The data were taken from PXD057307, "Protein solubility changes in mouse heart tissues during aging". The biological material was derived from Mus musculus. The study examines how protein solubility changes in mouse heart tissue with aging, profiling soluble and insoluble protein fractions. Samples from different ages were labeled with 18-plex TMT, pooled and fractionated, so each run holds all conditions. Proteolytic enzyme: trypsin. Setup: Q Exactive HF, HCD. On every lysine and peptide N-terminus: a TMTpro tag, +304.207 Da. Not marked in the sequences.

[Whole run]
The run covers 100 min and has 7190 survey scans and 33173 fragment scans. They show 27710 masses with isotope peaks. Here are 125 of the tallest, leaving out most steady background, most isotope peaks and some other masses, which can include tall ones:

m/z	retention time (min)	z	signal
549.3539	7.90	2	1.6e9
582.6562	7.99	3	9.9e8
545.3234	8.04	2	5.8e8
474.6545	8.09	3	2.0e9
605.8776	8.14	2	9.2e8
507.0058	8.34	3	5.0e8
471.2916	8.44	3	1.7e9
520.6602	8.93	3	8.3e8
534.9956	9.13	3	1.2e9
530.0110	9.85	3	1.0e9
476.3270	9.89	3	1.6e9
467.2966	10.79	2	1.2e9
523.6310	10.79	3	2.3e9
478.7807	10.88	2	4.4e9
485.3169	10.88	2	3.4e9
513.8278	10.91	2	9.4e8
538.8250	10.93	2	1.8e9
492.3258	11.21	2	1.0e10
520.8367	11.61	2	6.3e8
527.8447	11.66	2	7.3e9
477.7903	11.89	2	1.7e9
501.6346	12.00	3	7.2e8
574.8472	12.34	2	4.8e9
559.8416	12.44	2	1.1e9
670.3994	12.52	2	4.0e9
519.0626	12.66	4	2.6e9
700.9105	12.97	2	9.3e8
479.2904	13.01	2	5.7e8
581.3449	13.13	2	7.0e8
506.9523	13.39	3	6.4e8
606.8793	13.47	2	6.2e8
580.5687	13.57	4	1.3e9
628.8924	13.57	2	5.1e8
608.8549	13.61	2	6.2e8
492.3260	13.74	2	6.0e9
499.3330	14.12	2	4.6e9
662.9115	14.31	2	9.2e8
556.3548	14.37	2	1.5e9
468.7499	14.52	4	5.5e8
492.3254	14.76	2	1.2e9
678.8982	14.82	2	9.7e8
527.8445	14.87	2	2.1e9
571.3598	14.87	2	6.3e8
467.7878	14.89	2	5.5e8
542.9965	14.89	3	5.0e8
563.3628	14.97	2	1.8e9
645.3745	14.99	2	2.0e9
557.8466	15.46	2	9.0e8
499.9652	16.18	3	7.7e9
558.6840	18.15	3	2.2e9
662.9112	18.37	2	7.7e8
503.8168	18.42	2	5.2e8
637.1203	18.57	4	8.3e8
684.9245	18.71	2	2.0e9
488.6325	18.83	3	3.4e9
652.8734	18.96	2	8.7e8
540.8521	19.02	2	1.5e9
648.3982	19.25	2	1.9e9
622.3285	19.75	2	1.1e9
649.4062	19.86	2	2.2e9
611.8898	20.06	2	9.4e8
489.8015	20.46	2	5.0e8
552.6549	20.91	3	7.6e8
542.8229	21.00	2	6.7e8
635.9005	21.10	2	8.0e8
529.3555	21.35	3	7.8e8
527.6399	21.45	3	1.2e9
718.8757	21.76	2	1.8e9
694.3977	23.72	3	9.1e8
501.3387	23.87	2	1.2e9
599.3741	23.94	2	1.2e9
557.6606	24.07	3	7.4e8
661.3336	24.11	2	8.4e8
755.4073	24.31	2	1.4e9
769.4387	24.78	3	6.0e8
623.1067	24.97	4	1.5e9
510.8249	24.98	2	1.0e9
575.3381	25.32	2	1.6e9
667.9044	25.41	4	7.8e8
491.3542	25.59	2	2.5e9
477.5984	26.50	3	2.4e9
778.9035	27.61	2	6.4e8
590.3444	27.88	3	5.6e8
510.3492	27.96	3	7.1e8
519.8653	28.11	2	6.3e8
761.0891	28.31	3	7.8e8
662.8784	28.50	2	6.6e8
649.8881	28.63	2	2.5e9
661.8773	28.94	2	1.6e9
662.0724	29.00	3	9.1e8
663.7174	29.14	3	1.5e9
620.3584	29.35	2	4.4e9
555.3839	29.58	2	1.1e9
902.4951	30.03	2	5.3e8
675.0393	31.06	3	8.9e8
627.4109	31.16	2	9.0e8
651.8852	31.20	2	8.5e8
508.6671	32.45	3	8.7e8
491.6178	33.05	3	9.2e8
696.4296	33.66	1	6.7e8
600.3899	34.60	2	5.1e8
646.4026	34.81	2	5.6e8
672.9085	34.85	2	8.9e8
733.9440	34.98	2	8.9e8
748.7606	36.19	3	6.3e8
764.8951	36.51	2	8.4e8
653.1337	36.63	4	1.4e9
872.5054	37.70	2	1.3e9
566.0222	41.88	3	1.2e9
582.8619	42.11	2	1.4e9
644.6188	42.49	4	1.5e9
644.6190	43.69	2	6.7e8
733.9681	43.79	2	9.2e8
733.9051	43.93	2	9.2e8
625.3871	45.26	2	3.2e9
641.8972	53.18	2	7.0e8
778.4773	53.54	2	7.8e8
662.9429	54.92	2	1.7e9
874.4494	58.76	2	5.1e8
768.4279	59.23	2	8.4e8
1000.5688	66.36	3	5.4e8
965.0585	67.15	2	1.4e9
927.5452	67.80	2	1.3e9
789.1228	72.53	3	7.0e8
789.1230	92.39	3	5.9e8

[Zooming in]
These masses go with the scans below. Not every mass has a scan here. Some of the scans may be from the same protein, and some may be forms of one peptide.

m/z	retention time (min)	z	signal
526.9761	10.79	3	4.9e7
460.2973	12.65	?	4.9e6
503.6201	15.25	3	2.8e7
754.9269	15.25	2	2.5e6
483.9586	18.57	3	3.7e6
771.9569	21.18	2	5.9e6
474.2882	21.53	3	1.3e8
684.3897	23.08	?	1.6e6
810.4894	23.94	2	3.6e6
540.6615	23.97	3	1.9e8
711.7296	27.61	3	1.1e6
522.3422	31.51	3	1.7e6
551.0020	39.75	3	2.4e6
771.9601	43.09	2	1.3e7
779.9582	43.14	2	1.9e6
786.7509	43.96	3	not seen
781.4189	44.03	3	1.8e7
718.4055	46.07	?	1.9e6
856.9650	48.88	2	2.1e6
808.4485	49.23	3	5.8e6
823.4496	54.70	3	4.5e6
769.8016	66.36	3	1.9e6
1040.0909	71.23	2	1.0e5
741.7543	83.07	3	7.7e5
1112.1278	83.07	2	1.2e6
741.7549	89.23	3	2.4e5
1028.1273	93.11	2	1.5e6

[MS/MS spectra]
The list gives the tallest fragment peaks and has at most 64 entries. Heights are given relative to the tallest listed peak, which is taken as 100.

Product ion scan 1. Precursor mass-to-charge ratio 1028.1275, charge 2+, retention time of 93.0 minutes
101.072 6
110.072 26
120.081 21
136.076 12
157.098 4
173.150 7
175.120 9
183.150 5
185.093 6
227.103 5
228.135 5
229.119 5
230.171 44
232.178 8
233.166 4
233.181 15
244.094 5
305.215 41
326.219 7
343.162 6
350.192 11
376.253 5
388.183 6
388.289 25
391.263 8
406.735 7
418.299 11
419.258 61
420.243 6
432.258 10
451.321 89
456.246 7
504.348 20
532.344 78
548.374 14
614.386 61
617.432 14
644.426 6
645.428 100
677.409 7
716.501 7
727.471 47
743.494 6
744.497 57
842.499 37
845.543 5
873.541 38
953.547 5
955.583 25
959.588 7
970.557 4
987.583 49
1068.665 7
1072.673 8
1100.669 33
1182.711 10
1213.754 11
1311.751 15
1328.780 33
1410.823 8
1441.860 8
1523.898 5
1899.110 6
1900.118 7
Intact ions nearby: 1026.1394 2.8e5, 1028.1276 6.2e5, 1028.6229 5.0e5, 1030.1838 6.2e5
Assigned peaks:
451.321,y1 +K
614.386,y2 +Y
727.471,y3 +I
842.499,y4 +D
955.583,y5 +I
1068.665,y6 +I
1182.711,y7 +N
1311.751,y8 +E
1410.823,y9 +V
1523.898,y10 +L
419.258,b1 +N
532.344,b2 +L
645.428,b3 +L
744.497,b4 +V
873.541,b5 +E
987.583,b6 +N
1100.669,b7 +I
1213.754,b8 +I
1328.780,b9 +D
1441.860,b10 +I
970.557,b6-NH3
391.263,a1
504.348,a2
617.432,a3
716.501,a4
845.543,a5
959.588,a6
1072.673,a7
228.135,internal NI
229.119,internal VE
244.094,internal EN
343.162,internal VEN
456.246,internal LVEN
136.076,imm(Y)
305.215,cleaved tag
Top hit: NLLVENIIDIYK
P(correct): 0.99
Other possibilities: none in contention
Protein: Tripartite motif-containing protein 54 (Trim54, Q9ERP3) (or a close relative)

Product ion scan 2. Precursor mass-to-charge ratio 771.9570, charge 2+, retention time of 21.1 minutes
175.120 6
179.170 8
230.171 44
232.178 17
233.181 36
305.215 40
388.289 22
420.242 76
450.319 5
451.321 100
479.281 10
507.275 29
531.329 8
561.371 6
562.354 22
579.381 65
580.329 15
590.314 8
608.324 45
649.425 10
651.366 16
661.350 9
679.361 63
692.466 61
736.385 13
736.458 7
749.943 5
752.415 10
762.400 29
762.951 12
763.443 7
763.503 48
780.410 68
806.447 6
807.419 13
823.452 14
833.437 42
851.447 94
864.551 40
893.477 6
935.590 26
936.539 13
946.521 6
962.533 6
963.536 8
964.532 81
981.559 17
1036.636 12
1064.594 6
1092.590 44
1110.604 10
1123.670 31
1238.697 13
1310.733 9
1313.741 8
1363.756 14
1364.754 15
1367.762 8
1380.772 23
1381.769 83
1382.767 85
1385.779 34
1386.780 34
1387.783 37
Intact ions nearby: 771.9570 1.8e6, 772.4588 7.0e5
Assigned peaks:
451.321,y1 +K
579.381,y2 +Q
692.466,y3 +L
763.503,y4 +A
864.551,y5 +T
935.590,y6 +A
1036.636,y7 +T
1123.670,y8 +S
420.242,b1 +D
507.275,b2 +S
608.324,b3 +T
679.361,b4 +A
780.410,b5 +T
851.447,b6 +A
964.532,b7 +L
1092.590,b8 +Q
561.371,y2-H2O
562.354,y2-NH3
590.314,b3-H2O
661.350,b4-H2O
762.400,b5-H2O
833.437,b6-H2O
946.521,b7-H2O
479.281,a2
580.329,a3
651.366,a4
752.415,a5
823.452,a6
936.539,a7
1064.594,a8
762.951,precursor-H2O++
763.443,precursor-NH3++
305.215,cleaved tag
Top hit: DSTATALQK
P(correct): 0.99
Other possibilities: none in contention
Protein: Coiled-coil domain-containing protein 141 (Ccdc141, E9Q8Q6)

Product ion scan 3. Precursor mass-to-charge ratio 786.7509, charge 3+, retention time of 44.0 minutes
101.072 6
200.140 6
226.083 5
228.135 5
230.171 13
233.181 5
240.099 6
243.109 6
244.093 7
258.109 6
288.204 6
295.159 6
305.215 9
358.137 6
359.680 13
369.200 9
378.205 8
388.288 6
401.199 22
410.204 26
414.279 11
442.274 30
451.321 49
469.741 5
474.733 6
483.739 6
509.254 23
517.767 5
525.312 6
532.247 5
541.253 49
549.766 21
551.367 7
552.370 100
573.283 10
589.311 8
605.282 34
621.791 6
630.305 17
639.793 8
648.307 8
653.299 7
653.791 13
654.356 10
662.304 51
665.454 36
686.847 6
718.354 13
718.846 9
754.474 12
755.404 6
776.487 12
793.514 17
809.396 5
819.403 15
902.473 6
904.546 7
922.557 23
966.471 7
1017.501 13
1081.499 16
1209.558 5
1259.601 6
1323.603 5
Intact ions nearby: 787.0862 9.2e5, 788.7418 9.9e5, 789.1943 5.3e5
Assigned peaks:
451.321,y1 +K
552.370,y2 +T
665.454,y3 +I
793.514,y4 +Q
922.557,y5 +E
442.274,b1 +H
589.311,b2 +M(+15.99)
295.159,b2++
718.354,b3 +E
359.680,b3++
819.403,b4 +T
410.204,b4++
966.471,b5 +F
483.739,b5++
1081.499,b6 +D
541.253,b6++
1209.558,b7 +Q
605.282,b7++
1323.603,b8 +N
662.304,b8++
718.846,b9++ +I
776.487,y4-NH3
904.546,y5-H2O
525.312,b2-CH4SO
654.356,b3-CH4SO
755.404,b4-CH4SO
401.199,b4-H2O++
902.473,b5-CH4SO
474.733,b5-H2O++
1017.501,b6-CH4SO
532.247,b6-H2O++
1259.601,b8-CH4SO
653.299,b8-H2O++
653.791,b8-NH3++
414.279,a1
200.140,internal NI-CO
228.135,internal NI
240.099,internal EQ-H2O
243.109,internal QN
244.093,internal DQ
258.109,internal EQ
358.137,internal DQN
101.072,imm(Q)
305.215,cleaved tag
Top hit: HM(+15.99)ETFDQNIEQITK
P(correct): 0.99
Other possibilities: none in contention
Protein: Dystrophin (Dmd, P11531)

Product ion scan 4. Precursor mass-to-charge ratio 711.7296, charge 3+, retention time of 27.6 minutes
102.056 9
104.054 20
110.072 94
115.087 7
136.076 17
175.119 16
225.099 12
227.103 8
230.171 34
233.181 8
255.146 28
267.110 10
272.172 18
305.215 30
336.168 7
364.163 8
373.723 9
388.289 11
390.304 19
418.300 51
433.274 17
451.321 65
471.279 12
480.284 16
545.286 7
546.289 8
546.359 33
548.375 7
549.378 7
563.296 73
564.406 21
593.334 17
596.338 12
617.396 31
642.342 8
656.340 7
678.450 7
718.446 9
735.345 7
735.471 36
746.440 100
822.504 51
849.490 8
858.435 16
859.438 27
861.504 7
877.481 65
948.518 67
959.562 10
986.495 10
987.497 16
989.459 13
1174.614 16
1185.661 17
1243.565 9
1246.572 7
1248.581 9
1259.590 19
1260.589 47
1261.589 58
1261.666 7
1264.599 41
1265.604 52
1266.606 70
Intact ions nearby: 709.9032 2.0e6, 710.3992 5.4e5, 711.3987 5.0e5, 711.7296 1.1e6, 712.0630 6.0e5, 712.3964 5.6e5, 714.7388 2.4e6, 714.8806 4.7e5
Assigned peaks:
451.321,y1 +K
564.406,y2 +I
678.450,y3 +N
735.471,y4 +G
822.504,y5 +S
959.562,y6 +H
480.284,y6++
1185.661,y8 +PE
593.334,y8++
858.435,y13++
418.300,b1 +I
546.359,b2 +Q
617.396,b3 +A
746.440,b4 +E
877.481,b5 +M
948.518,b6 +A
1174.614,b8 +PE
656.340,b9++ +H
718.446,y4-NH3
471.279,y6-H2O++
390.304,a1
849.490,a5
225.099,internal HS
227.103,internal PE
267.110,internal EH
364.163,internal PEH
102.056,imm(E)
104.054,imm(M)
110.072,imm(H)
305.215,cleaved tag
Top hit: IQAEMAPEHSGNIK
P(correct): 0.99
Other possibilities: none in contention
Protein: Alpha-protein kinase 2 (Alpk2, Q91ZB0)

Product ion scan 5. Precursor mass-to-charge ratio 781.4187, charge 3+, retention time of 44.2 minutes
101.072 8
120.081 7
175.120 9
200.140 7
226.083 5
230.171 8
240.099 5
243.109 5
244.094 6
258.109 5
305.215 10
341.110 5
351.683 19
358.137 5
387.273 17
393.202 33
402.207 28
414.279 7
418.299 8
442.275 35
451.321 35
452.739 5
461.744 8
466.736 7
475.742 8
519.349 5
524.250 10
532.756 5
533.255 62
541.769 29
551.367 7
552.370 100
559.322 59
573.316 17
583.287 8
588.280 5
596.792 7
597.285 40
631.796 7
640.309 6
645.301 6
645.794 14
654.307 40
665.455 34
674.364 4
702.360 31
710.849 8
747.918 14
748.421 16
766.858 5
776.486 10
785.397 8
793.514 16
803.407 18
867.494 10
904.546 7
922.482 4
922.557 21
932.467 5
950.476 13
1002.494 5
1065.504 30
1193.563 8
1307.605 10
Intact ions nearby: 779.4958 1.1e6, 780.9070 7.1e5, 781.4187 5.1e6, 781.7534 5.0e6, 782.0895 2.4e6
Relative to scan 3, the neutral mass is about 16.00 Da lighter. The peaks in common include scan 3's b1, y1, y2, y3, y4 and y5. Moved by the same mass, divided by the ion's charge: that scan's b2 to 573.316, b3 to 702.360, b3++ to 351.683, b4 to 803.407, b4++ to 402.207.
Assigned peaks:
451.321,y1 +K
552.370,y2 +T
665.455,y3 +I
793.514,y4 +Q
922.557,y5 +E
442.275,b1 +H
573.316,b2 +M
702.360,b3 +E
351.683,b3++
803.407,b4 +T
402.207,b4++
950.476,b5 +F
475.742,b5++
1065.504,b6 +D
533.255,b6++
1193.563,b7 +Q
597.285,b7++
1307.605,b8 +N
654.307,b8++
710.849,b9++ +I
776.486,y4-NH3
904.546,y5-H2O
785.397,b4-H2O
393.202,b4-H2O++
932.467,b5-H2O
466.736,b5-H2O++
524.250,b6-H2O++
588.280,b7-H2O++
645.301,b8-H2O++
645.794,b8-NH3++
766.858,b10-NH3++
414.279,a1
674.364,a3
922.482,a5
240.099,internal EQ-H2O
243.109,internal QN
244.094,internal DQ
258.109,internal EQ
358.137,internal DQN
101.072,imm(Q)
120.081,imm(F)
305.215,cleaved tag
Top hit: HMETFDQNIEQITK
P(correct): 0.99
Other possibilities: none in contention
Protein: Dystrophin (Dmd, P11531)

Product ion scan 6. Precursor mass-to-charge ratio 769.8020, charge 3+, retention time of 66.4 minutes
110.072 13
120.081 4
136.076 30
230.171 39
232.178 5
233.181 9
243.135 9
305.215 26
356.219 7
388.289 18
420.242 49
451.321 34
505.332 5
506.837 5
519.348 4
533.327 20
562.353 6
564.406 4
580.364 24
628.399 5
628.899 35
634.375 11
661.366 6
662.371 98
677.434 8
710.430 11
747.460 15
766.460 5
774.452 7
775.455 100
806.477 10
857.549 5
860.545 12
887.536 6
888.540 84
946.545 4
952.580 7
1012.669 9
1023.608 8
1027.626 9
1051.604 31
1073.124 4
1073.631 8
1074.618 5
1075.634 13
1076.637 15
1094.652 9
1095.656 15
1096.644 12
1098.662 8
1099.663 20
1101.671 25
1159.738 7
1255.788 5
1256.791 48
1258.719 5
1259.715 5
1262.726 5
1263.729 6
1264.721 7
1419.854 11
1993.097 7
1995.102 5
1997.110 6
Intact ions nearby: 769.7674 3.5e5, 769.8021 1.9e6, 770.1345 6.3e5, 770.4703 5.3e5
Assigned peaks:
451.321,y1 +K
580.364,y2 +E
1012.669,y3 +K
506.837,y3++
1159.738,y4 +F
1256.791,y5 +P
628.899,y5++
1419.854,y6 +Y
710.430,y6++
420.242,b1 +D
533.327,b2 +L
662.371,b3 +E
775.455,b4 +L
888.540,b5 +L
1051.604,b6 +Y
562.353,y2-H2O
505.332,a2
634.375,a3
747.460,a4
860.545,a5
1023.608,a6
243.135,internal LE
356.219,internal LEL
677.434,internal PFK
806.477,internal PFKE
120.081,imm(F)
136.076,imm(Y)
305.215,cleaved tag
Top hit: DLELLYPFKEK
P(correct): 0.99
Other possibilities: none in contention
Protein: Epoxide hydrolase 1 (Ephx1, Q9D379)

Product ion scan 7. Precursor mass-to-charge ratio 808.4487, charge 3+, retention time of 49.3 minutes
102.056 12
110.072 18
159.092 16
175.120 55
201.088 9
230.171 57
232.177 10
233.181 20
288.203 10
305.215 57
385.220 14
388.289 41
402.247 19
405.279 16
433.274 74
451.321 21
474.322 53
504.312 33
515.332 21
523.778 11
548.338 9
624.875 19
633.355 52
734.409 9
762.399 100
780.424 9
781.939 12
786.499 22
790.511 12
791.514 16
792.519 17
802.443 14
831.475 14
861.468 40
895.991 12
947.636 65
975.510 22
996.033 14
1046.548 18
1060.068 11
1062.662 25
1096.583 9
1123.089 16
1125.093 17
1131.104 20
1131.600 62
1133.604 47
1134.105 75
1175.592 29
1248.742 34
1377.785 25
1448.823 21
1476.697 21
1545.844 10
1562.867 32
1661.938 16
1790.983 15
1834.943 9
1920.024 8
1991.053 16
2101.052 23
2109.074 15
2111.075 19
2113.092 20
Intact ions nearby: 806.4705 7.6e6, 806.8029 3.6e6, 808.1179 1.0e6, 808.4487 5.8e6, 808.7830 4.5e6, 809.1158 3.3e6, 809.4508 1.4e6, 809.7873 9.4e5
Assigned peaks:
175.120,y1 +R
288.203,y2 +L
402.247,y3 +N
515.332,y4 +L
947.636,y5 +K
474.322,y5++
1062.662,y6 +D
1248.742,y7 +W
624.875,y7++
1377.785,y8 +E
1448.823,y9 +A
1562.867,y10 +N
781.939,y10++
1661.938,y11 +V
831.475,y11++
1790.983,y12 +E
895.991,y12++
1920.024,y13 +E
1991.053,y14 +A
996.033,y14++
433.274,b1 +Q
504.312,b2 +A
633.355,b3 +E
762.399,b4 +E
861.468,b5 +V
975.510,b6 +N
1046.548,b7 +A
1175.592,b8 +E
1476.697,b10 +WD
385.220,y3-NH3
1545.844,y10-NH3
405.279,a1
802.443,precursor-H2O+++
201.088,internal AE
548.338,internal DK
102.056,imm(E)
159.092,imm(W)
305.215,cleaved tag
Top hit: QAEEVNAEWDKLNLR
P(correct): 0.99
Other possibilities: none in contention
Protein: Dystrophin (Dmd, P11531)

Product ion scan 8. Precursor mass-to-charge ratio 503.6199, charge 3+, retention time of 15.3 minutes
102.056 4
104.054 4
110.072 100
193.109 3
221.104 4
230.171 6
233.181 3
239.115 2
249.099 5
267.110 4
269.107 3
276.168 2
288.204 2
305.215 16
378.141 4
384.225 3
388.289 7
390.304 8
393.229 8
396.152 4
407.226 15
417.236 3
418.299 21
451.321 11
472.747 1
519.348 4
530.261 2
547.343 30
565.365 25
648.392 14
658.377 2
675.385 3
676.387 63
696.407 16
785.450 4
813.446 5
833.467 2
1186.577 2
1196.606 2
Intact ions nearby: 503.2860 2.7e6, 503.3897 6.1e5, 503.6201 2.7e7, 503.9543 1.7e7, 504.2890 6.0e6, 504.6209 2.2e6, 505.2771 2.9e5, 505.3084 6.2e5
Assigned peaks:
451.321,y1 +K
565.365,y2 +N
696.407,y3 +M
833.467,y4 +H
417.236,y4++
418.299,b1 +L
547.343,b2 +E
676.387,b3 +E
813.446,b4 +H
407.226,b4++
472.747,b5++ +M
658.377,b3-H2O
390.304,a1
519.348,a2
648.392,a3
785.450,a4
239.115,internal EH-CO
249.099,internal EH-H2O
267.110,internal EH
269.107,internal HM
378.141,internal EEH-H2O
396.152,internal EEH
102.056,imm(E)
104.054,imm(M)
110.072,imm(H)
305.215,cleaved tag
Top hit: LEEHMNK
P(correct): 0.99
Other possibilities: none in contention
Protein: Dystrophin (Dmd, P11531)

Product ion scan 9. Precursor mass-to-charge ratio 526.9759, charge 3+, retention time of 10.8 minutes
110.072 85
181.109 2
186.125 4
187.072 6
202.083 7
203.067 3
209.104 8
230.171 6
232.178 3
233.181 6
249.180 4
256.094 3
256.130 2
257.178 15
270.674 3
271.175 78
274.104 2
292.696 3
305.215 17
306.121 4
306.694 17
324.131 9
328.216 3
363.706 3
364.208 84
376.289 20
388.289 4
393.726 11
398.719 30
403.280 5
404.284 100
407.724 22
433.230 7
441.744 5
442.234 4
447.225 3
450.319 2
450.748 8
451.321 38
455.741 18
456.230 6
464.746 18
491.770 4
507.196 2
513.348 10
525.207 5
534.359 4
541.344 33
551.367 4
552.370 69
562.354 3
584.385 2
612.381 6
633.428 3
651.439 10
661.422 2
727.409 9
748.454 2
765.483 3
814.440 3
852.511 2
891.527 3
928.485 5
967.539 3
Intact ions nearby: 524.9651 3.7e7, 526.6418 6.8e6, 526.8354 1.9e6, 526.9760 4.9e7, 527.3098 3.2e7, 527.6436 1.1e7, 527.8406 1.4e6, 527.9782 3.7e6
Assigned peaks:
451.321,y1 +K
552.370,y2 +T
651.439,y3 +V
765.483,y4 +N
852.511,y5 +S
967.539,y6 +D
404.284,b1 +V
541.344,b2 +H
271.175,b2++
612.381,b3 +A
306.694,b3++
727.409,b4 +D
364.208,b4++
814.440,b5 +S
407.724,b5++
928.485,b6 +N
464.746,b6++
534.359,y2-H2O
633.428,y3-H2O
748.454,y4-NH3
398.719,b5-H2O++
455.741,b6-H2O++
456.230,b6-NH3++
376.289,a1
513.348,a2
584.385,a3
181.109,internal HA-CO
187.072,internal AD
202.083,internal SN
203.067,internal DS
209.104,internal HA
256.094,internal ADS-H2O
274.104,internal ADS
324.131,internal HAD
110.072,imm(H)
305.215,cleaved tag
Top hit: VHADSNVTK
P(correct): 0.99
Other possibilities: none in contention
Protein: Coiled-coil domain-containing protein 141 (Ccdc141, E9Q8Q6)

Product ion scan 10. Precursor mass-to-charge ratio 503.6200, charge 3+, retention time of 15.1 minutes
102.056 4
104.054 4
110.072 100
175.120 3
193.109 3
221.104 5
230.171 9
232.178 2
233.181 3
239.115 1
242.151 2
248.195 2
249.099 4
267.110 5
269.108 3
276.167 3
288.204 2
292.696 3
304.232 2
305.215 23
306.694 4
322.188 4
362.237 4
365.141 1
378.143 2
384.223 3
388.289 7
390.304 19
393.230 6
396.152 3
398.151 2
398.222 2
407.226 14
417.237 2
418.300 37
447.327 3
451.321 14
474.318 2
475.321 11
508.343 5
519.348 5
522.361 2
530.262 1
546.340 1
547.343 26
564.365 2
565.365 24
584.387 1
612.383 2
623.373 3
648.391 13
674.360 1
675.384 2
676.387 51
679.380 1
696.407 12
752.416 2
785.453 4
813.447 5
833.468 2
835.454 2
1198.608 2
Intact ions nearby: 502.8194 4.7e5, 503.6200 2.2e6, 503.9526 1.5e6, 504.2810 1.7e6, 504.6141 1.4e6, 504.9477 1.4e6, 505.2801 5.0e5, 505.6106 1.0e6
Same precursor as scan 8 and at about the same time. Shared peaks include scan 8's b3, b4, b4++, y1, y2, y3, y4 and y4++.
Assigned peaks:
451.321,y1 +K
565.365,y2 +N
696.407,y3 +M
833.468,y4 +H
417.237,y4++
418.300,b1 +L
547.343,b2 +E
676.387,b3 +E
813.447,b4 +H
407.226,b4++
679.380,y3-NH3
398.222,b4-H2O++
390.304,a1
519.348,a2
648.391,a3
785.453,a4
239.115,internal EH-CO
249.099,internal EH-H2O
267.110,internal EH
269.108,internal HM
378.143,internal EEH-H2O
396.152,internal EEH
398.151,internal EHM
102.056,imm(E)
104.054,imm(M)
110.072,imm(H)
305.215,cleaved tag
Top hit: LEEHMNK
P(correct): 0.99
Other possibilities: none in contention
Protein: Dystrophin (Dmd, P11531)

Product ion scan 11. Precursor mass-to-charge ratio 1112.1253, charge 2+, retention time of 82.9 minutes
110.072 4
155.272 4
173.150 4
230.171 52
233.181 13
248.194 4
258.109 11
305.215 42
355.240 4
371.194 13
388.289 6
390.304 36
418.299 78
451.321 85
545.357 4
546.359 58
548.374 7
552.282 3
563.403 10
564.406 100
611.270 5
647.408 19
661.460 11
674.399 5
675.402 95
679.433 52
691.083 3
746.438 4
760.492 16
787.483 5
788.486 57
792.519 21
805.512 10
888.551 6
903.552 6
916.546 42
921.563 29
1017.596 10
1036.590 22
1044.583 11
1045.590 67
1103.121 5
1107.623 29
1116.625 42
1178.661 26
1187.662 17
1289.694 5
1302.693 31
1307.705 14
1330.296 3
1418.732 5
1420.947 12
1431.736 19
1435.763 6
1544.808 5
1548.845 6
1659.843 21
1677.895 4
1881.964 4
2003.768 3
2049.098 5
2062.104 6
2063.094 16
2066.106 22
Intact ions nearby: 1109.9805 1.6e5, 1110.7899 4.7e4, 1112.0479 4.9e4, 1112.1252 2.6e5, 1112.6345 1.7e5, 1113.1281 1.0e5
Assigned peaks:
451.321,y1 +K
564.406,y2 +L
679.433,y3 +D
792.519,y4 +L
921.563,y5 +E
1036.590,y6 +D
1107.623,y7 +A
1178.661,y8 +A
1307.705,y9 +E
1435.763,y10 +Q
1548.845,y11 +L
1677.895,y12 +E
418.299,b1 +L
546.359,b2 +Q
675.402,b3 +E
788.486,b4 +L
916.546,b5 +Q
1045.590,b6 +E
1116.625,b7 +A
1187.662,b8 +A
1302.693,b9 +D
1431.736,b10 +E
1544.808,b11 +L
1659.843,b12 +D
903.552,y5-H2O
1289.694,y9-H2O
1418.732,y10-NH3
390.304,a1
647.408,a3
760.492,a4
888.551,a5
1017.596,a6
1103.121,precursor-H2O++
258.109,internal QE
371.194,internal QEL
305.215,cleaved tag
Top hit: LQELQEAADELDLK
P(correct): 0.99
Other possibilities: none in contention
Protein: Dystrophin (Dmd, P11531)

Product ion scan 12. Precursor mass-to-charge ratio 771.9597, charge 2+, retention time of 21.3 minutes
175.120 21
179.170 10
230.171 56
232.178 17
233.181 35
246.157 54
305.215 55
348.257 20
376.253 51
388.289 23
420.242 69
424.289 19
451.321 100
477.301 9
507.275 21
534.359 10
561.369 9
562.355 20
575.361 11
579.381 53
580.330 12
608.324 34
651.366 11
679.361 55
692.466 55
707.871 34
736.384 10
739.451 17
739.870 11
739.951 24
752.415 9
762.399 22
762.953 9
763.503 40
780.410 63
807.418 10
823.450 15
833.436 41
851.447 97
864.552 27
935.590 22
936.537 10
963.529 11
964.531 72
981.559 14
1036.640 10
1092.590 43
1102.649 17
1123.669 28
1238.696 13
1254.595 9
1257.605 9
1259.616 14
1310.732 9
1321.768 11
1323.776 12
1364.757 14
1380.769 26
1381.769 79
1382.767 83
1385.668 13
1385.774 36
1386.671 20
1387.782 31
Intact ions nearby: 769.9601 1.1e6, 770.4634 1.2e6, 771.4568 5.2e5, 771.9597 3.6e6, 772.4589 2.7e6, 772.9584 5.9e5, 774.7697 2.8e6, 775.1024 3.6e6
The same precursor as scan 2 and at about the same time. Recurring here: that scan's y1, y2, y3, y4, y5, y6, y7 and y8.
Assigned peaks:
451.321,y1 +K
579.381,y2 +Q
692.466,y3 +L
763.503,y4 +A
864.552,y5 +T
935.590,y6 +A
1036.640,y7 +T
1123.669,y8 +S
420.242,b1 +D
507.275,b2 +S
608.324,b3 +T
679.361,b4 +A
780.410,b5 +T
851.447,b6 +A
964.531,b7 +L
1092.590,b8 +Q
561.369,y2-H2O
562.355,y2-NH3
762.399,b5-H2O
833.436,b6-H2O
580.330,a3
651.366,a4
752.415,a5
823.450,a6
936.537,a7
762.953,precursor-H2O++
305.215,cleaved tag
Top hit: DSTATALQK
P(correct): 0.99
Other possibilities: none in contention
Protein: Coiled-coil domain-containing protein 141 (Ccdc141, E9Q8Q6)

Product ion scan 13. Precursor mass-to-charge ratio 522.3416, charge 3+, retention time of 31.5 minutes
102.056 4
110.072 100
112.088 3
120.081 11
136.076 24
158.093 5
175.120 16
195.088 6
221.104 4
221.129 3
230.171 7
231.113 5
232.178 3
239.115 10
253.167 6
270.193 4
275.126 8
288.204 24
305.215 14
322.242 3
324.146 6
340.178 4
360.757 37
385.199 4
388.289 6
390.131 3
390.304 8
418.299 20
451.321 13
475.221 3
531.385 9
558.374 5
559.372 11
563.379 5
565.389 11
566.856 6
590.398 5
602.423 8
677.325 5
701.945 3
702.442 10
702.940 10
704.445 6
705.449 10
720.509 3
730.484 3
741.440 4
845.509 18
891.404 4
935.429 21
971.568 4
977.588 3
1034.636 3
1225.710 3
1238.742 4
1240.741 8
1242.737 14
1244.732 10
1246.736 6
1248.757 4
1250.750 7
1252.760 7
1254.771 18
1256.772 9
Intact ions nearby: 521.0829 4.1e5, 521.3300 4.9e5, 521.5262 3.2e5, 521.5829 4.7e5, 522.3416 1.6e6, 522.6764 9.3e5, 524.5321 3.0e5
Assigned peaks:
451.321,y1 +K
720.509,y3 +IR
360.757,y3++
1034.636,y6 +AQD
418.299,b1 +L
531.385,b2 +L
602.423,b3 +A
730.484,b4 +Q
845.509,b5 +D
590.398,y2-NH3
390.304,a1
112.088,imm(R-NH3)
305.215,cleaved tag
Top hit: LLAQDIRK
P(correct): 0.98
Other possibilities: none in contention
Protein: Epoxide hydrolase 1 (Ephx1, Q9D379)

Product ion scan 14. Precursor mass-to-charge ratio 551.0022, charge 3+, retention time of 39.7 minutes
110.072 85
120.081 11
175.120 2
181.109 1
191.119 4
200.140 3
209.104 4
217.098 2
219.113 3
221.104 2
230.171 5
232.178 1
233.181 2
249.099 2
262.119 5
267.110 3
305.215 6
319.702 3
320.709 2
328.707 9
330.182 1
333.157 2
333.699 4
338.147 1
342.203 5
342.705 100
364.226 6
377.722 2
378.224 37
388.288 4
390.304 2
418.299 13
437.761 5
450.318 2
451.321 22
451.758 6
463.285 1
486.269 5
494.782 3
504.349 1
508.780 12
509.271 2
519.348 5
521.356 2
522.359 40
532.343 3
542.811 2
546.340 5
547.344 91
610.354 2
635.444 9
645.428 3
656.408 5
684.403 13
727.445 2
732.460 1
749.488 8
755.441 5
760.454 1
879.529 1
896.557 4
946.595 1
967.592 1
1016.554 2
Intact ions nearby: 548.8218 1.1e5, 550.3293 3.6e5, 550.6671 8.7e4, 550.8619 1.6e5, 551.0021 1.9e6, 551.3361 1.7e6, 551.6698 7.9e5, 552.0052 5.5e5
Assigned peaks:
451.321,y1 +K
522.359,y2 +A
635.444,y3 +I
749.488,y4 +N
896.557,y5 +F
967.592,y6 +A
418.299,b1 +L
547.344,b2 +E
684.403,b3 +H
342.705,b3++
755.441,b4 +A
378.224,b4++
451.758,b5++ +F
1016.554,b6 +N
508.780,b6++
504.349,y2-H2O
732.460,y4-NH3
879.529,y5-NH3
333.699,b3-H2O++
390.304,a1
519.348,a2
656.408,a3
727.445,a4
181.109,internal HA-CO
191.119,internal AF-CO
209.104,internal HA
219.113,internal AF
249.099,internal EH-H2O
262.119,internal FN
267.110,internal EH
333.157,internal AFN
338.147,internal EHA
110.072,imm(H)
120.081,imm(F)
305.215,cleaved tag
Top hit: LEHAFNIAK
P(correct): 0.99
Other possibilities: none in contention
Protein: Dystrophin (Dmd, P11531)

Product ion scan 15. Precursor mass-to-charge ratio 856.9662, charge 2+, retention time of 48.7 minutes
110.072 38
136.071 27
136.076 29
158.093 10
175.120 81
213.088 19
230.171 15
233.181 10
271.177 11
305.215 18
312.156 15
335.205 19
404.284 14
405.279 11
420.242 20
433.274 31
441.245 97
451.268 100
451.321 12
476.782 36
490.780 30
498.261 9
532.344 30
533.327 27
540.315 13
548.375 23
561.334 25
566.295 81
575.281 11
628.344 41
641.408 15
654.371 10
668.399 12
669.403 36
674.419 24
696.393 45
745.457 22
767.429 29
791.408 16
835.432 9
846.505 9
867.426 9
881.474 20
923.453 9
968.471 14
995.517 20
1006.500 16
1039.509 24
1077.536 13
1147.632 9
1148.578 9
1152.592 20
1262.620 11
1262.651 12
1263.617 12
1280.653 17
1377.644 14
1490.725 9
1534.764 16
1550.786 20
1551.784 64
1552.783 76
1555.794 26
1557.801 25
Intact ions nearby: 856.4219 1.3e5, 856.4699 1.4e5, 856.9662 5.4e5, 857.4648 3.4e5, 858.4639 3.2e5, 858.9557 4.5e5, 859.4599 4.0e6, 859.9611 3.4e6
Assigned peaks:
175.120,y1 +R
451.268,y3 +YL
566.295,y4 +D
867.426,y7 +SVD
968.471,y8 +T
1039.509,y9 +A
1152.592,y10 +L
1280.653,y11 +Q
433.274,b1 +Q
561.334,b2 +Q
674.419,b3 +L
745.457,b4 +A
846.505,b5 +T
1147.632,b8 +SVD
1262.651,b9 +D
158.093,y1-NH3
271.177,y2-NH3
1263.617,y11-NH3
405.279,a1
136.076,imm(Y)
305.215,cleaved tag
Top hit: QQLATSVDDYLR
P(correct): 0.99
Other possibilities: none in contention
Protein: Coiled-coil domain-containing protein 141 (Ccdc141, E9Q8Q6)

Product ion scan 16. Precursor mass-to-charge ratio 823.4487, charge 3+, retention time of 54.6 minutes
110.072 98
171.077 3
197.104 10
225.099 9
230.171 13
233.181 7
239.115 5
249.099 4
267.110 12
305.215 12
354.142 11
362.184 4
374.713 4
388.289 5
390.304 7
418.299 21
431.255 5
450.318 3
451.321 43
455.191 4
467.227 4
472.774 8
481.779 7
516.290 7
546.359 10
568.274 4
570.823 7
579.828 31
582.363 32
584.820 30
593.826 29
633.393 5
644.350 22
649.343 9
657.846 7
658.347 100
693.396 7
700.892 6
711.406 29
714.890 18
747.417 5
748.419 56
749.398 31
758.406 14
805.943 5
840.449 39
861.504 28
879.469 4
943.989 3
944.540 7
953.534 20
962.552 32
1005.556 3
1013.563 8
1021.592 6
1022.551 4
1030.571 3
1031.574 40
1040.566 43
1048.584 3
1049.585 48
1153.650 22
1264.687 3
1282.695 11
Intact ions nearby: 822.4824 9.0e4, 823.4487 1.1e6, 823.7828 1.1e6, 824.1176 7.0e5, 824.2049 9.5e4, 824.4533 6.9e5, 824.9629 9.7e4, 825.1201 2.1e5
Assigned peaks:
451.321,y1 +K
582.363,y2 +M
711.406,y3 +E
840.449,y4 +E
953.534,y5 +L
1040.566,y6 +S
1153.650,y7 +I
1282.695,y8 +E
418.299,b1 +I
546.359,b2 +Q
633.393,b3 +S
748.419,b4 +D
861.504,b5 +L
962.552,b6 +T
1049.585,b7 +S
593.826,b8++ +H
658.347,b9++ +E
714.890,b10++ +I
758.406,b11++ +S
879.469,b13++ +LE
943.989,b14++ +E
693.396,y3-H2O
1022.551,y6-H2O
1264.687,y8-H2O
944.540,b6-H2O
1031.574,b7-H2O
584.820,b8-H2O++
649.343,b9-H2O++
749.398,b11-H2O++
805.943,b12-H2O++
390.304,a1
1021.592,a7
197.104,internal SH-CO
225.099,internal SH
239.115,internal HE-CO
249.099,internal HE-H2O
267.110,internal HE
354.142,internal SHE
455.191,internal TSHE
467.227,internal SHEI
110.072,imm(H)
305.215,cleaved tag
Top hit: IQSDLTSHEISLEEMK
P(correct): 0.99
Other possibilities: none in contention
Protein: Dystrophin (Dmd, P11531)

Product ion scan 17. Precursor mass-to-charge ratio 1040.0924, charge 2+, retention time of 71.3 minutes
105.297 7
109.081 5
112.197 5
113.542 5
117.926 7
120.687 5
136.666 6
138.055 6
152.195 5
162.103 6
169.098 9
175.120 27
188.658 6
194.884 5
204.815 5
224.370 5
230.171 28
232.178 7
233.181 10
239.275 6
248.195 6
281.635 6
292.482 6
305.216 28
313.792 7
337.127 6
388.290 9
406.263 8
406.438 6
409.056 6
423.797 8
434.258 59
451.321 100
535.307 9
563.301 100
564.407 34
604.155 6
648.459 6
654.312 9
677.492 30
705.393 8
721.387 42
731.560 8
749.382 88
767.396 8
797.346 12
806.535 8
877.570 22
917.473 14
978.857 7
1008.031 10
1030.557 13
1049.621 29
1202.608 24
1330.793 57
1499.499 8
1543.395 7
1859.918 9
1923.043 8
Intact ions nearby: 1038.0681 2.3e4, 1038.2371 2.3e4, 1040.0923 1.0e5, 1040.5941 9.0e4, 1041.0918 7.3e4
Assigned peaks:
451.321,y1 +K
564.407,y2 +L
677.492,y3 +I
806.535,y4 +E
877.570,y5 +A
1049.621,y7 +GD
1330.793,y10 +PAL
434.258,b1 +E
563.301,b2 +E
749.382,b3 +W
917.473,b5 +PA
1030.557,b6 +L
1202.608,b8 +GD
406.263,a1
535.307,a2
721.387,a3
169.098,internal PA
305.216,cleaved tag
Top hit: EEWPALGDAEILK
P(correct): 0.99
Other possibilities: none in contention
Protein: Dystrophin (Dmd, P11531)

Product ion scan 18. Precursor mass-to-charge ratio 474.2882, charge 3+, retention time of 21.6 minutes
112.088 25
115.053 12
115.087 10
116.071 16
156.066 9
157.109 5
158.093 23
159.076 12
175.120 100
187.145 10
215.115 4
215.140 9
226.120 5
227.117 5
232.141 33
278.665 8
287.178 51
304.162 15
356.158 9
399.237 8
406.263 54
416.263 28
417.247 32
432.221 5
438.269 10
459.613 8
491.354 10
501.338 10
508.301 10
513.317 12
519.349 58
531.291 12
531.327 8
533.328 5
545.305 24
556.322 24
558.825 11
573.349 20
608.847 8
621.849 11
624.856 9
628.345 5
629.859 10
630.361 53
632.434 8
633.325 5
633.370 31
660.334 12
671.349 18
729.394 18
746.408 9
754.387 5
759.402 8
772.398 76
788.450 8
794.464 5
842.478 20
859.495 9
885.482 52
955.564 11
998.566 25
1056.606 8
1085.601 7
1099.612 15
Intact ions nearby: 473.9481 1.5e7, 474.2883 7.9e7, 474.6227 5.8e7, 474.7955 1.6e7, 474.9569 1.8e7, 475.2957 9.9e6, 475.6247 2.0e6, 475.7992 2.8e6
Assigned peaks:
175.120,y1 +R
304.162,y2 +E
417.247,y3 +I
573.349,y4 +R
287.178,y4++
508.301,y8++
406.263,b1 +T
519.349,b2 +I
632.434,b3 +I
157.109,y1-H2O
158.093,y1-NH3
399.237,y3-H2O
556.322,y4-NH3
278.665,y4-NH3++
671.349,y5-NH3
772.398,y6-NH3
885.482,y7-NH3
998.566,y8-NH3
501.338,b2-H2O
491.354,a2
187.145,internal IT-CO
215.140,internal IT
112.088,imm(R-NH3)
Top hit: TIITDRIER
P(correct): 0.99
Other possibilities: none in contention
Protein: Dystrophin (Dmd, P11531)

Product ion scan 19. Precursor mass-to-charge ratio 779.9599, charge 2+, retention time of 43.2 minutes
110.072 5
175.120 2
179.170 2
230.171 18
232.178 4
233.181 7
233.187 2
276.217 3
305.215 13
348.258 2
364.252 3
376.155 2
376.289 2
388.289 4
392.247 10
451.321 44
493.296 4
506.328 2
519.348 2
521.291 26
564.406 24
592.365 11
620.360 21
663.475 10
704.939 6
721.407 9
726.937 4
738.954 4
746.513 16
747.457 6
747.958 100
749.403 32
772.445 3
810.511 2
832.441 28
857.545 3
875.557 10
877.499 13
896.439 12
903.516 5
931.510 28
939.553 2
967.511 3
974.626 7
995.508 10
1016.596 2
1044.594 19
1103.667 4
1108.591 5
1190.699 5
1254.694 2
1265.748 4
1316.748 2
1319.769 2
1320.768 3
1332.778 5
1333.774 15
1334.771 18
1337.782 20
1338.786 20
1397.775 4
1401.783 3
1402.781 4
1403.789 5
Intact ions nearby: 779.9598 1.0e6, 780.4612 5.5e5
Assigned peaks:
451.321,y1 +K
564.406,y2 +I
663.475,y3 +V
810.511,y4 +M(+15.99)
939.553,y5 +E
392.247,b1 +S
521.291,b2 +E
620.360,b3 +V
749.403,b4 +E
896.439,b5 +M(+15.99)
995.508,b6 +V
1108.591,b7 +I
746.513,y4-CH4SO
875.557,y5-CH4SO
974.626,y6-CH4SO
1103.667,y7-CH4SO
832.441,b5-CH4SO
931.510,b6-CH4SO
1044.594,b7-CH4SO
364.252,a1
493.296,a2
592.365,a3
721.407,a4
967.511,a6
747.958,precursor-CH4SO++
376.155,internal VEM(+15.99)
305.215,cleaved tag
Top hit: SEVEM(+15.99)VIK
P(correct): 0.99
Other possibilities: none in contention
Protein: Dystrophin (Dmd, P11531)

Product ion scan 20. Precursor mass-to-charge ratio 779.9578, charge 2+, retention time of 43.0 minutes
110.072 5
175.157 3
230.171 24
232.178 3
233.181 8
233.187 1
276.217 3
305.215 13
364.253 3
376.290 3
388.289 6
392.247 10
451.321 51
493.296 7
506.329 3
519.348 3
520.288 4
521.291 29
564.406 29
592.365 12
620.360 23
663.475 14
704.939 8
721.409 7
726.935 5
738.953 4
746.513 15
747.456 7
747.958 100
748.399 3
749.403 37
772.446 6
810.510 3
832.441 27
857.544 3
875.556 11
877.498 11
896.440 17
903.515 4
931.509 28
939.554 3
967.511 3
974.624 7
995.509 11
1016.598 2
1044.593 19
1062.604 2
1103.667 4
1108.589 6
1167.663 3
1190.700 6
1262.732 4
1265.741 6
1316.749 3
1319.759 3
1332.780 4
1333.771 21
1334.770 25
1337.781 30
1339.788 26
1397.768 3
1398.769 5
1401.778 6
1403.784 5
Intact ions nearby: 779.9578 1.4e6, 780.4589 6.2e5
The same precursor as scan 19 and at about the same time. Shared peaks include scan 19's b5, b6, b7, y1, y2, y3, y4 and y5.
Assigned peaks:
451.321,y1 +K
564.406,y2 +I
663.475,y3 +V
810.510,y4 +M(+15.99)
939.554,y5 +E
1167.663,y7 +EV
392.247,b1 +S
521.291,b2 +E
620.360,b3 +V
749.403,b4 +E
896.440,b5 +M(+15.99)
995.509,b6 +V
1108.589,b7 +I
746.513,y4-CH4SO
875.556,y5-CH4SO
974.624,y6-CH4SO
1103.667,y7-CH4SO
832.441,b5-CH4SO
931.509,b6-CH4SO
1044.593,b7-CH4SO
364.253,a1
493.296,a2
592.365,a3
721.409,a4
967.511,a6
747.958,precursor-CH4SO++
305.215,cleaved tag
Top hit: SEVEM(+15.99)VIK
P(correct): 0.99
Other possibilities: none in contention
Protein: Dystrophin (Dmd, P11531)

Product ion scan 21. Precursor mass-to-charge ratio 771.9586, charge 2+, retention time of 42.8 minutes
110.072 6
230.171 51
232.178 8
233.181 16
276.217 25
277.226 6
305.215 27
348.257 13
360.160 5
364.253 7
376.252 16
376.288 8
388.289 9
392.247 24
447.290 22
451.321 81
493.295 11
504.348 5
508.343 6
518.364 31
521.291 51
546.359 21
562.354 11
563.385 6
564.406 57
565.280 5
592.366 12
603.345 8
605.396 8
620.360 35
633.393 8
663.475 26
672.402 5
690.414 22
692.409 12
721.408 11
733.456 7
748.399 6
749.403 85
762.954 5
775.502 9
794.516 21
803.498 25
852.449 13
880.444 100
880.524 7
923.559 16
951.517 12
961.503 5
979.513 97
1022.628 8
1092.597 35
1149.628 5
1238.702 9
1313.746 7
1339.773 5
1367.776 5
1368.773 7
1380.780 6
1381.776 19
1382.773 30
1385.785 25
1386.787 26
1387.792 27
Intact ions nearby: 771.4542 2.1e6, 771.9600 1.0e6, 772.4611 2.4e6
Compared with scan 20, this peptide measures about 16.00 Da lighter. Recurring here: that scan's b1, b2, b3, b4, y1, y2 and y3. Moved by the same mass: that scan's b5 to 880.444, b6 to 979.513, b7 to 1092.597, y4 to 794.516, y5 to 923.559.
Assigned peaks:
451.321,y1 +K
564.406,y2 +I
663.475,y3 +V
794.516,y4 +M
923.559,y5 +E
1022.628,y6 +V
392.247,b1 +S
521.291,b2 +E
620.360,b3 +V
749.403,b4 +E
880.444,b5 +M
979.513,b6 +V
1092.597,b7 +I
961.503,b6-H2O
364.253,a1
493.295,a2
592.366,a3
721.408,a4
852.449,a5
951.517,a6
762.954,precursor-H2O++
360.160,internal VEM
305.215,cleaved tag
Top hit: SEVEMVIK
P(correct): 0.99
Other possibilities: none in contention
Protein: Dystrophin (Dmd, P11531)

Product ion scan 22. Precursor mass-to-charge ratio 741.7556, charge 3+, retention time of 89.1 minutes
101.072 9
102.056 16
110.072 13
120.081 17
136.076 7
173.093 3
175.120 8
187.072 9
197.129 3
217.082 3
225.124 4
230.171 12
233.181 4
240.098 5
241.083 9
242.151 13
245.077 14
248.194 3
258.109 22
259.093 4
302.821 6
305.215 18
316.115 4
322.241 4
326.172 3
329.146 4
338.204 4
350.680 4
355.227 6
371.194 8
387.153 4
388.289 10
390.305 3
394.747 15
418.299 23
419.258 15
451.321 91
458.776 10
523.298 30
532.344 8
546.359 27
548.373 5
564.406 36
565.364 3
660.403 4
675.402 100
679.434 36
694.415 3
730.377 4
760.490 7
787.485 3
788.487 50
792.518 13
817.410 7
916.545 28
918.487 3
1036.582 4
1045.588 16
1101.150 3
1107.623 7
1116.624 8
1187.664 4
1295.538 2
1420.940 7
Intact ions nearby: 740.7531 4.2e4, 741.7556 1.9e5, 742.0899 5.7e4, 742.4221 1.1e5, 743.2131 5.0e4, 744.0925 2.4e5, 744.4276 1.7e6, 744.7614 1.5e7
The same neutral mass as scan 11, in a different charge state, but 6 min later. The peaks in common include that scan's b7, b8, y1, y2, y3, y4, y6 and y7.
Assigned peaks:
451.321,y1 +K
564.406,y2 +L
679.434,y3 +D
792.518,y4 +L
1036.582,y6 +DE
1107.623,y7 +A
418.299,b1 +L
546.359,b2 +Q
675.402,b3 +E
788.487,b4 +L
916.545,b5 +Q
1045.588,b6 +E
1116.624,b7 +A
1187.664,b8 +A
390.305,a1
760.490,a4
187.072,internal AD
217.082,internal DE-CO
240.098,internal QE-H2O
242.151,internal LQ
245.077,internal DE
258.109,internal QE
316.115,internal ADE
329.146,internal QEA
371.194,internal QEL
387.153,internal EAAD
101.072,imm(Q)
102.056,imm(E)
305.215,cleaved tag
Top hit: LQELQEAADELDLK
P(correct): 0.99
Other possibilities: none in contention
Protein: Dystrophin (Dmd, P11531)

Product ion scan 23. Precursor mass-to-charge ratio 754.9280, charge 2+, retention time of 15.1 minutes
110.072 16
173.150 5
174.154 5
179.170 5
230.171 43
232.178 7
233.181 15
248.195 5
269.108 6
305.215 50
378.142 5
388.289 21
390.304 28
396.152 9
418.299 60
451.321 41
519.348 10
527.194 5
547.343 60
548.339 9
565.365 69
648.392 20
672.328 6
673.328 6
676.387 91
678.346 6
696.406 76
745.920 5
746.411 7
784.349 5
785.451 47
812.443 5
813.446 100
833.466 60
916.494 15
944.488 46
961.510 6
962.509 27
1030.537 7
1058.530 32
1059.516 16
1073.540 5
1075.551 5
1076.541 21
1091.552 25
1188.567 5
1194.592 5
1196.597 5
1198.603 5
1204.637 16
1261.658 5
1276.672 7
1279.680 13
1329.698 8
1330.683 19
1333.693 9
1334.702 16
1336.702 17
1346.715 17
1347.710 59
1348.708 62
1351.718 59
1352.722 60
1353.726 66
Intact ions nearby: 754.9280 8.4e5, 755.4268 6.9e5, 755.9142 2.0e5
Same neutral mass as scan 10, at another charge and at about the same time. Recurring here: that scan's b1, b2, b3, b4, y1, y2, y3 and y4.
Assigned peaks:
451.321,y1 +K
565.365,y2 +N
696.406,y3 +M
833.466,y4 +H
962.509,y5 +E
1091.552,y6 +E
418.299,b1 +L
547.343,b2 +E
676.387,b3 +E
813.446,b4 +H
944.488,b5 +M
1058.530,b6 +N
548.339,y2-NH3
1073.540,y6-H2O
390.304,a1
519.348,a2
648.392,a3
785.451,a4
916.494,a5
1030.537,a6
745.920,precursor-H2O++
746.411,precursor-NH3++
269.108,internal HM
378.142,internal EEH-H2O
396.152,internal EEH
527.194,internal EEHM
110.072,imm(H)
305.215,cleaved tag
Top hit: LEEHMNK
P(correct): 0.99
Other possibilities: none in contention
Protein: Dystrophin (Dmd, P11531)

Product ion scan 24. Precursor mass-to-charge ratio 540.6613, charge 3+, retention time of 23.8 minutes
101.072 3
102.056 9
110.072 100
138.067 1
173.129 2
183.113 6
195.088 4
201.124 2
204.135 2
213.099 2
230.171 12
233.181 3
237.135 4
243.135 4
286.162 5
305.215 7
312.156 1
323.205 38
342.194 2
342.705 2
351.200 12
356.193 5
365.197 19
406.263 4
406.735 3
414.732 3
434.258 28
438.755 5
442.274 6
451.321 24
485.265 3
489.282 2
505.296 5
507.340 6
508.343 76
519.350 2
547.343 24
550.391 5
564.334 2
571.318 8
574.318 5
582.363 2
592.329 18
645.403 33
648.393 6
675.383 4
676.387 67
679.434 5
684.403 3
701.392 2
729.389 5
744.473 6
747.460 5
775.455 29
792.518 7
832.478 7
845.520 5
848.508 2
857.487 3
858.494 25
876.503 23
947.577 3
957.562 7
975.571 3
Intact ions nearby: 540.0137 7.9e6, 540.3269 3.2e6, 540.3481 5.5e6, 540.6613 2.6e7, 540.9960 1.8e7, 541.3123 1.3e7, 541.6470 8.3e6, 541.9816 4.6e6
Assigned peaks:
451.321,y1 +K
508.343,y2 +G
645.403,y3 +H
323.205,y3++
744.473,y4 +V
845.520,y5 +T
434.258,b1 +E
547.343,b2 +I
676.387,b3 +E
775.455,b4 +V
876.503,b5 +T
975.571,b6 +V
858.494,b5-H2O
957.562,b6-H2O
406.263,a1
519.350,a2
648.393,a3
747.460,a4
848.508,a5
947.577,a6
173.129,internal VT-CO
183.113,internal VT-H2O
195.088,internal HG
201.124,internal VT
237.135,internal VH
243.135,internal IE
102.056,imm(E)
110.072,imm(H)
305.215,cleaved tag
Top hit: EIEVTVHGK
P(correct): 0.99
Other possibilities: none in contention
Protein: Dystrophin (Dmd, P11531)

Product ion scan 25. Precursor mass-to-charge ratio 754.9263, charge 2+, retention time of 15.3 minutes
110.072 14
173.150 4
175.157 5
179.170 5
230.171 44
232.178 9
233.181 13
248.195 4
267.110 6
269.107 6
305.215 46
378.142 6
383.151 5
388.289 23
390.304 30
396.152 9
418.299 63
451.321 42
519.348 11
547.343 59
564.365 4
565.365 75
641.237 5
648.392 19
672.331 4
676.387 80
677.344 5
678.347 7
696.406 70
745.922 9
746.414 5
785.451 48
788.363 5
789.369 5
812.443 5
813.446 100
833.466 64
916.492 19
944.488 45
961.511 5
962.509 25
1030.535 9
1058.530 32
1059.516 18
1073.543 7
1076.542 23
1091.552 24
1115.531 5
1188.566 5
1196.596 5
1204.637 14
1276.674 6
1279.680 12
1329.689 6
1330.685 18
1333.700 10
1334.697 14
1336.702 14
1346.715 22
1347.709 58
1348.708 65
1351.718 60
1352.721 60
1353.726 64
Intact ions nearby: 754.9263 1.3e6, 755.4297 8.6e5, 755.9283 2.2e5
Same neutral mass as scan 10, at another charge and at about the same time. Shared peaks include that scan's b1, b2, b3, b4, y1, y2, y3 and y4.
Assigned peaks:
451.321,y1 +K
565.365,y2 +N
696.406,y3 +M
833.466,y4 +H
962.509,y5 +E
1091.552,y6 +E
418.299,b1 +L
547.343,b2 +E
676.387,b3 +E
813.446,b4 +H
944.488,b5 +M
1058.530,b6 +N
1073.543,y6-H2O
390.304,a1
519.348,a2
648.392,a3
785.451,a4
916.492,a5
1030.535,a6
745.922,precursor-H2O++
746.414,precursor-NH3++
267.110,internal EH
269.107,internal HM
378.142,internal EEH-H2O
383.151,internal HMN
396.152,internal EEH
110.072,imm(H)
305.215,cleaved tag
Top hit: LEEHMNK
P(correct): 0.99
Other possibilities: none in contention
Protein: Dystrophin (Dmd, P11531)

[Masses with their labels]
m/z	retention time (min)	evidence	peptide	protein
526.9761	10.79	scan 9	VHADSNVTK	Ccdc141
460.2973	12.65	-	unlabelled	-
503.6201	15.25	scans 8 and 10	LEEHMNK	Dmd
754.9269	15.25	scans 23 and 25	LEEHMNK	Dmd
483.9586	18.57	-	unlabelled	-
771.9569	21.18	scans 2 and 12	DSTATALQK	Ccdc141
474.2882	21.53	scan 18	TIITDRIER	Dmd
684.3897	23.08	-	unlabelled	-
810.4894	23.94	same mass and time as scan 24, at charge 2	EIEVTVHGK	Dmd
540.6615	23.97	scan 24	EIEVTVHGK	Dmd
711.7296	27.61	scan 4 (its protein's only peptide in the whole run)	IQAEMAPEHSGNIK	Alpk2 (rests on one peptide)
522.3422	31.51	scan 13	LLAQDIRK	Ephx1
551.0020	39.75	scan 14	LEHAFNIAK	Dmd
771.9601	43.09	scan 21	SEVEMVIK	Dmd
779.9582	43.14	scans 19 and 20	SEVEM(+15.99)VIK	Dmd
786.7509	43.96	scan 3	HM(+15.99)ETFDQNIEQITK	Dmd
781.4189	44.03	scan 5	HMETFDQNIEQITK	Dmd
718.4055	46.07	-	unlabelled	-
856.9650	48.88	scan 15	QQLATSVDDYLR	Ccdc141
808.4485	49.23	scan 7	QAEEVNAEWDKLNLR	Dmd
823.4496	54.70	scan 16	IQSDLTSHEISLEEMK	Dmd
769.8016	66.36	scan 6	DLELLYPFKEK	Ephx1
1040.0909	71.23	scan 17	EEWPALGDAEILK	Dmd
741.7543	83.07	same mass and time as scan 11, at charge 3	LQELQEAADELDLK	Dmd
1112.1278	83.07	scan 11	LQELQEAADELDLK	Dmd
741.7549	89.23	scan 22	LQELQEAADELDLK	Dmd
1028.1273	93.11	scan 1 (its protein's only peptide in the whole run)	NLLVENIIDIYK	Trim54 (or a close relative) (rests on one peptide)

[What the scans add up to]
- Scans 2, 9, 12 and 15: 3 peptides of Coiled-coil domain-containing protein 141 (Ccdc141, E9Q8Q6). These scans cover residues 402-410, 457-468 and 1350-1358 of its 1531 residues.
- Scans 3, 5, 7, 8, 10, 11, 14, 16, 17, 18, 19, 20, 21, 22, 23, 24 and 25: 10 peptides of Dystrophin (Dmd, P11531). These scans cover residues 196-204, 1045-1051, 1075-1087, 1415-1430, 1519-1526, 1682-1695, 2360-2368, 2541-2549, 2900-2914 and 2929-2942 of its 3678 residues.
- Scans 6 and 13: 2 peptides of Epoxide hydrolase 1 (Ephx1, Q9D379). These scans cover residues 278-288 and 440-447 of its 455 residues.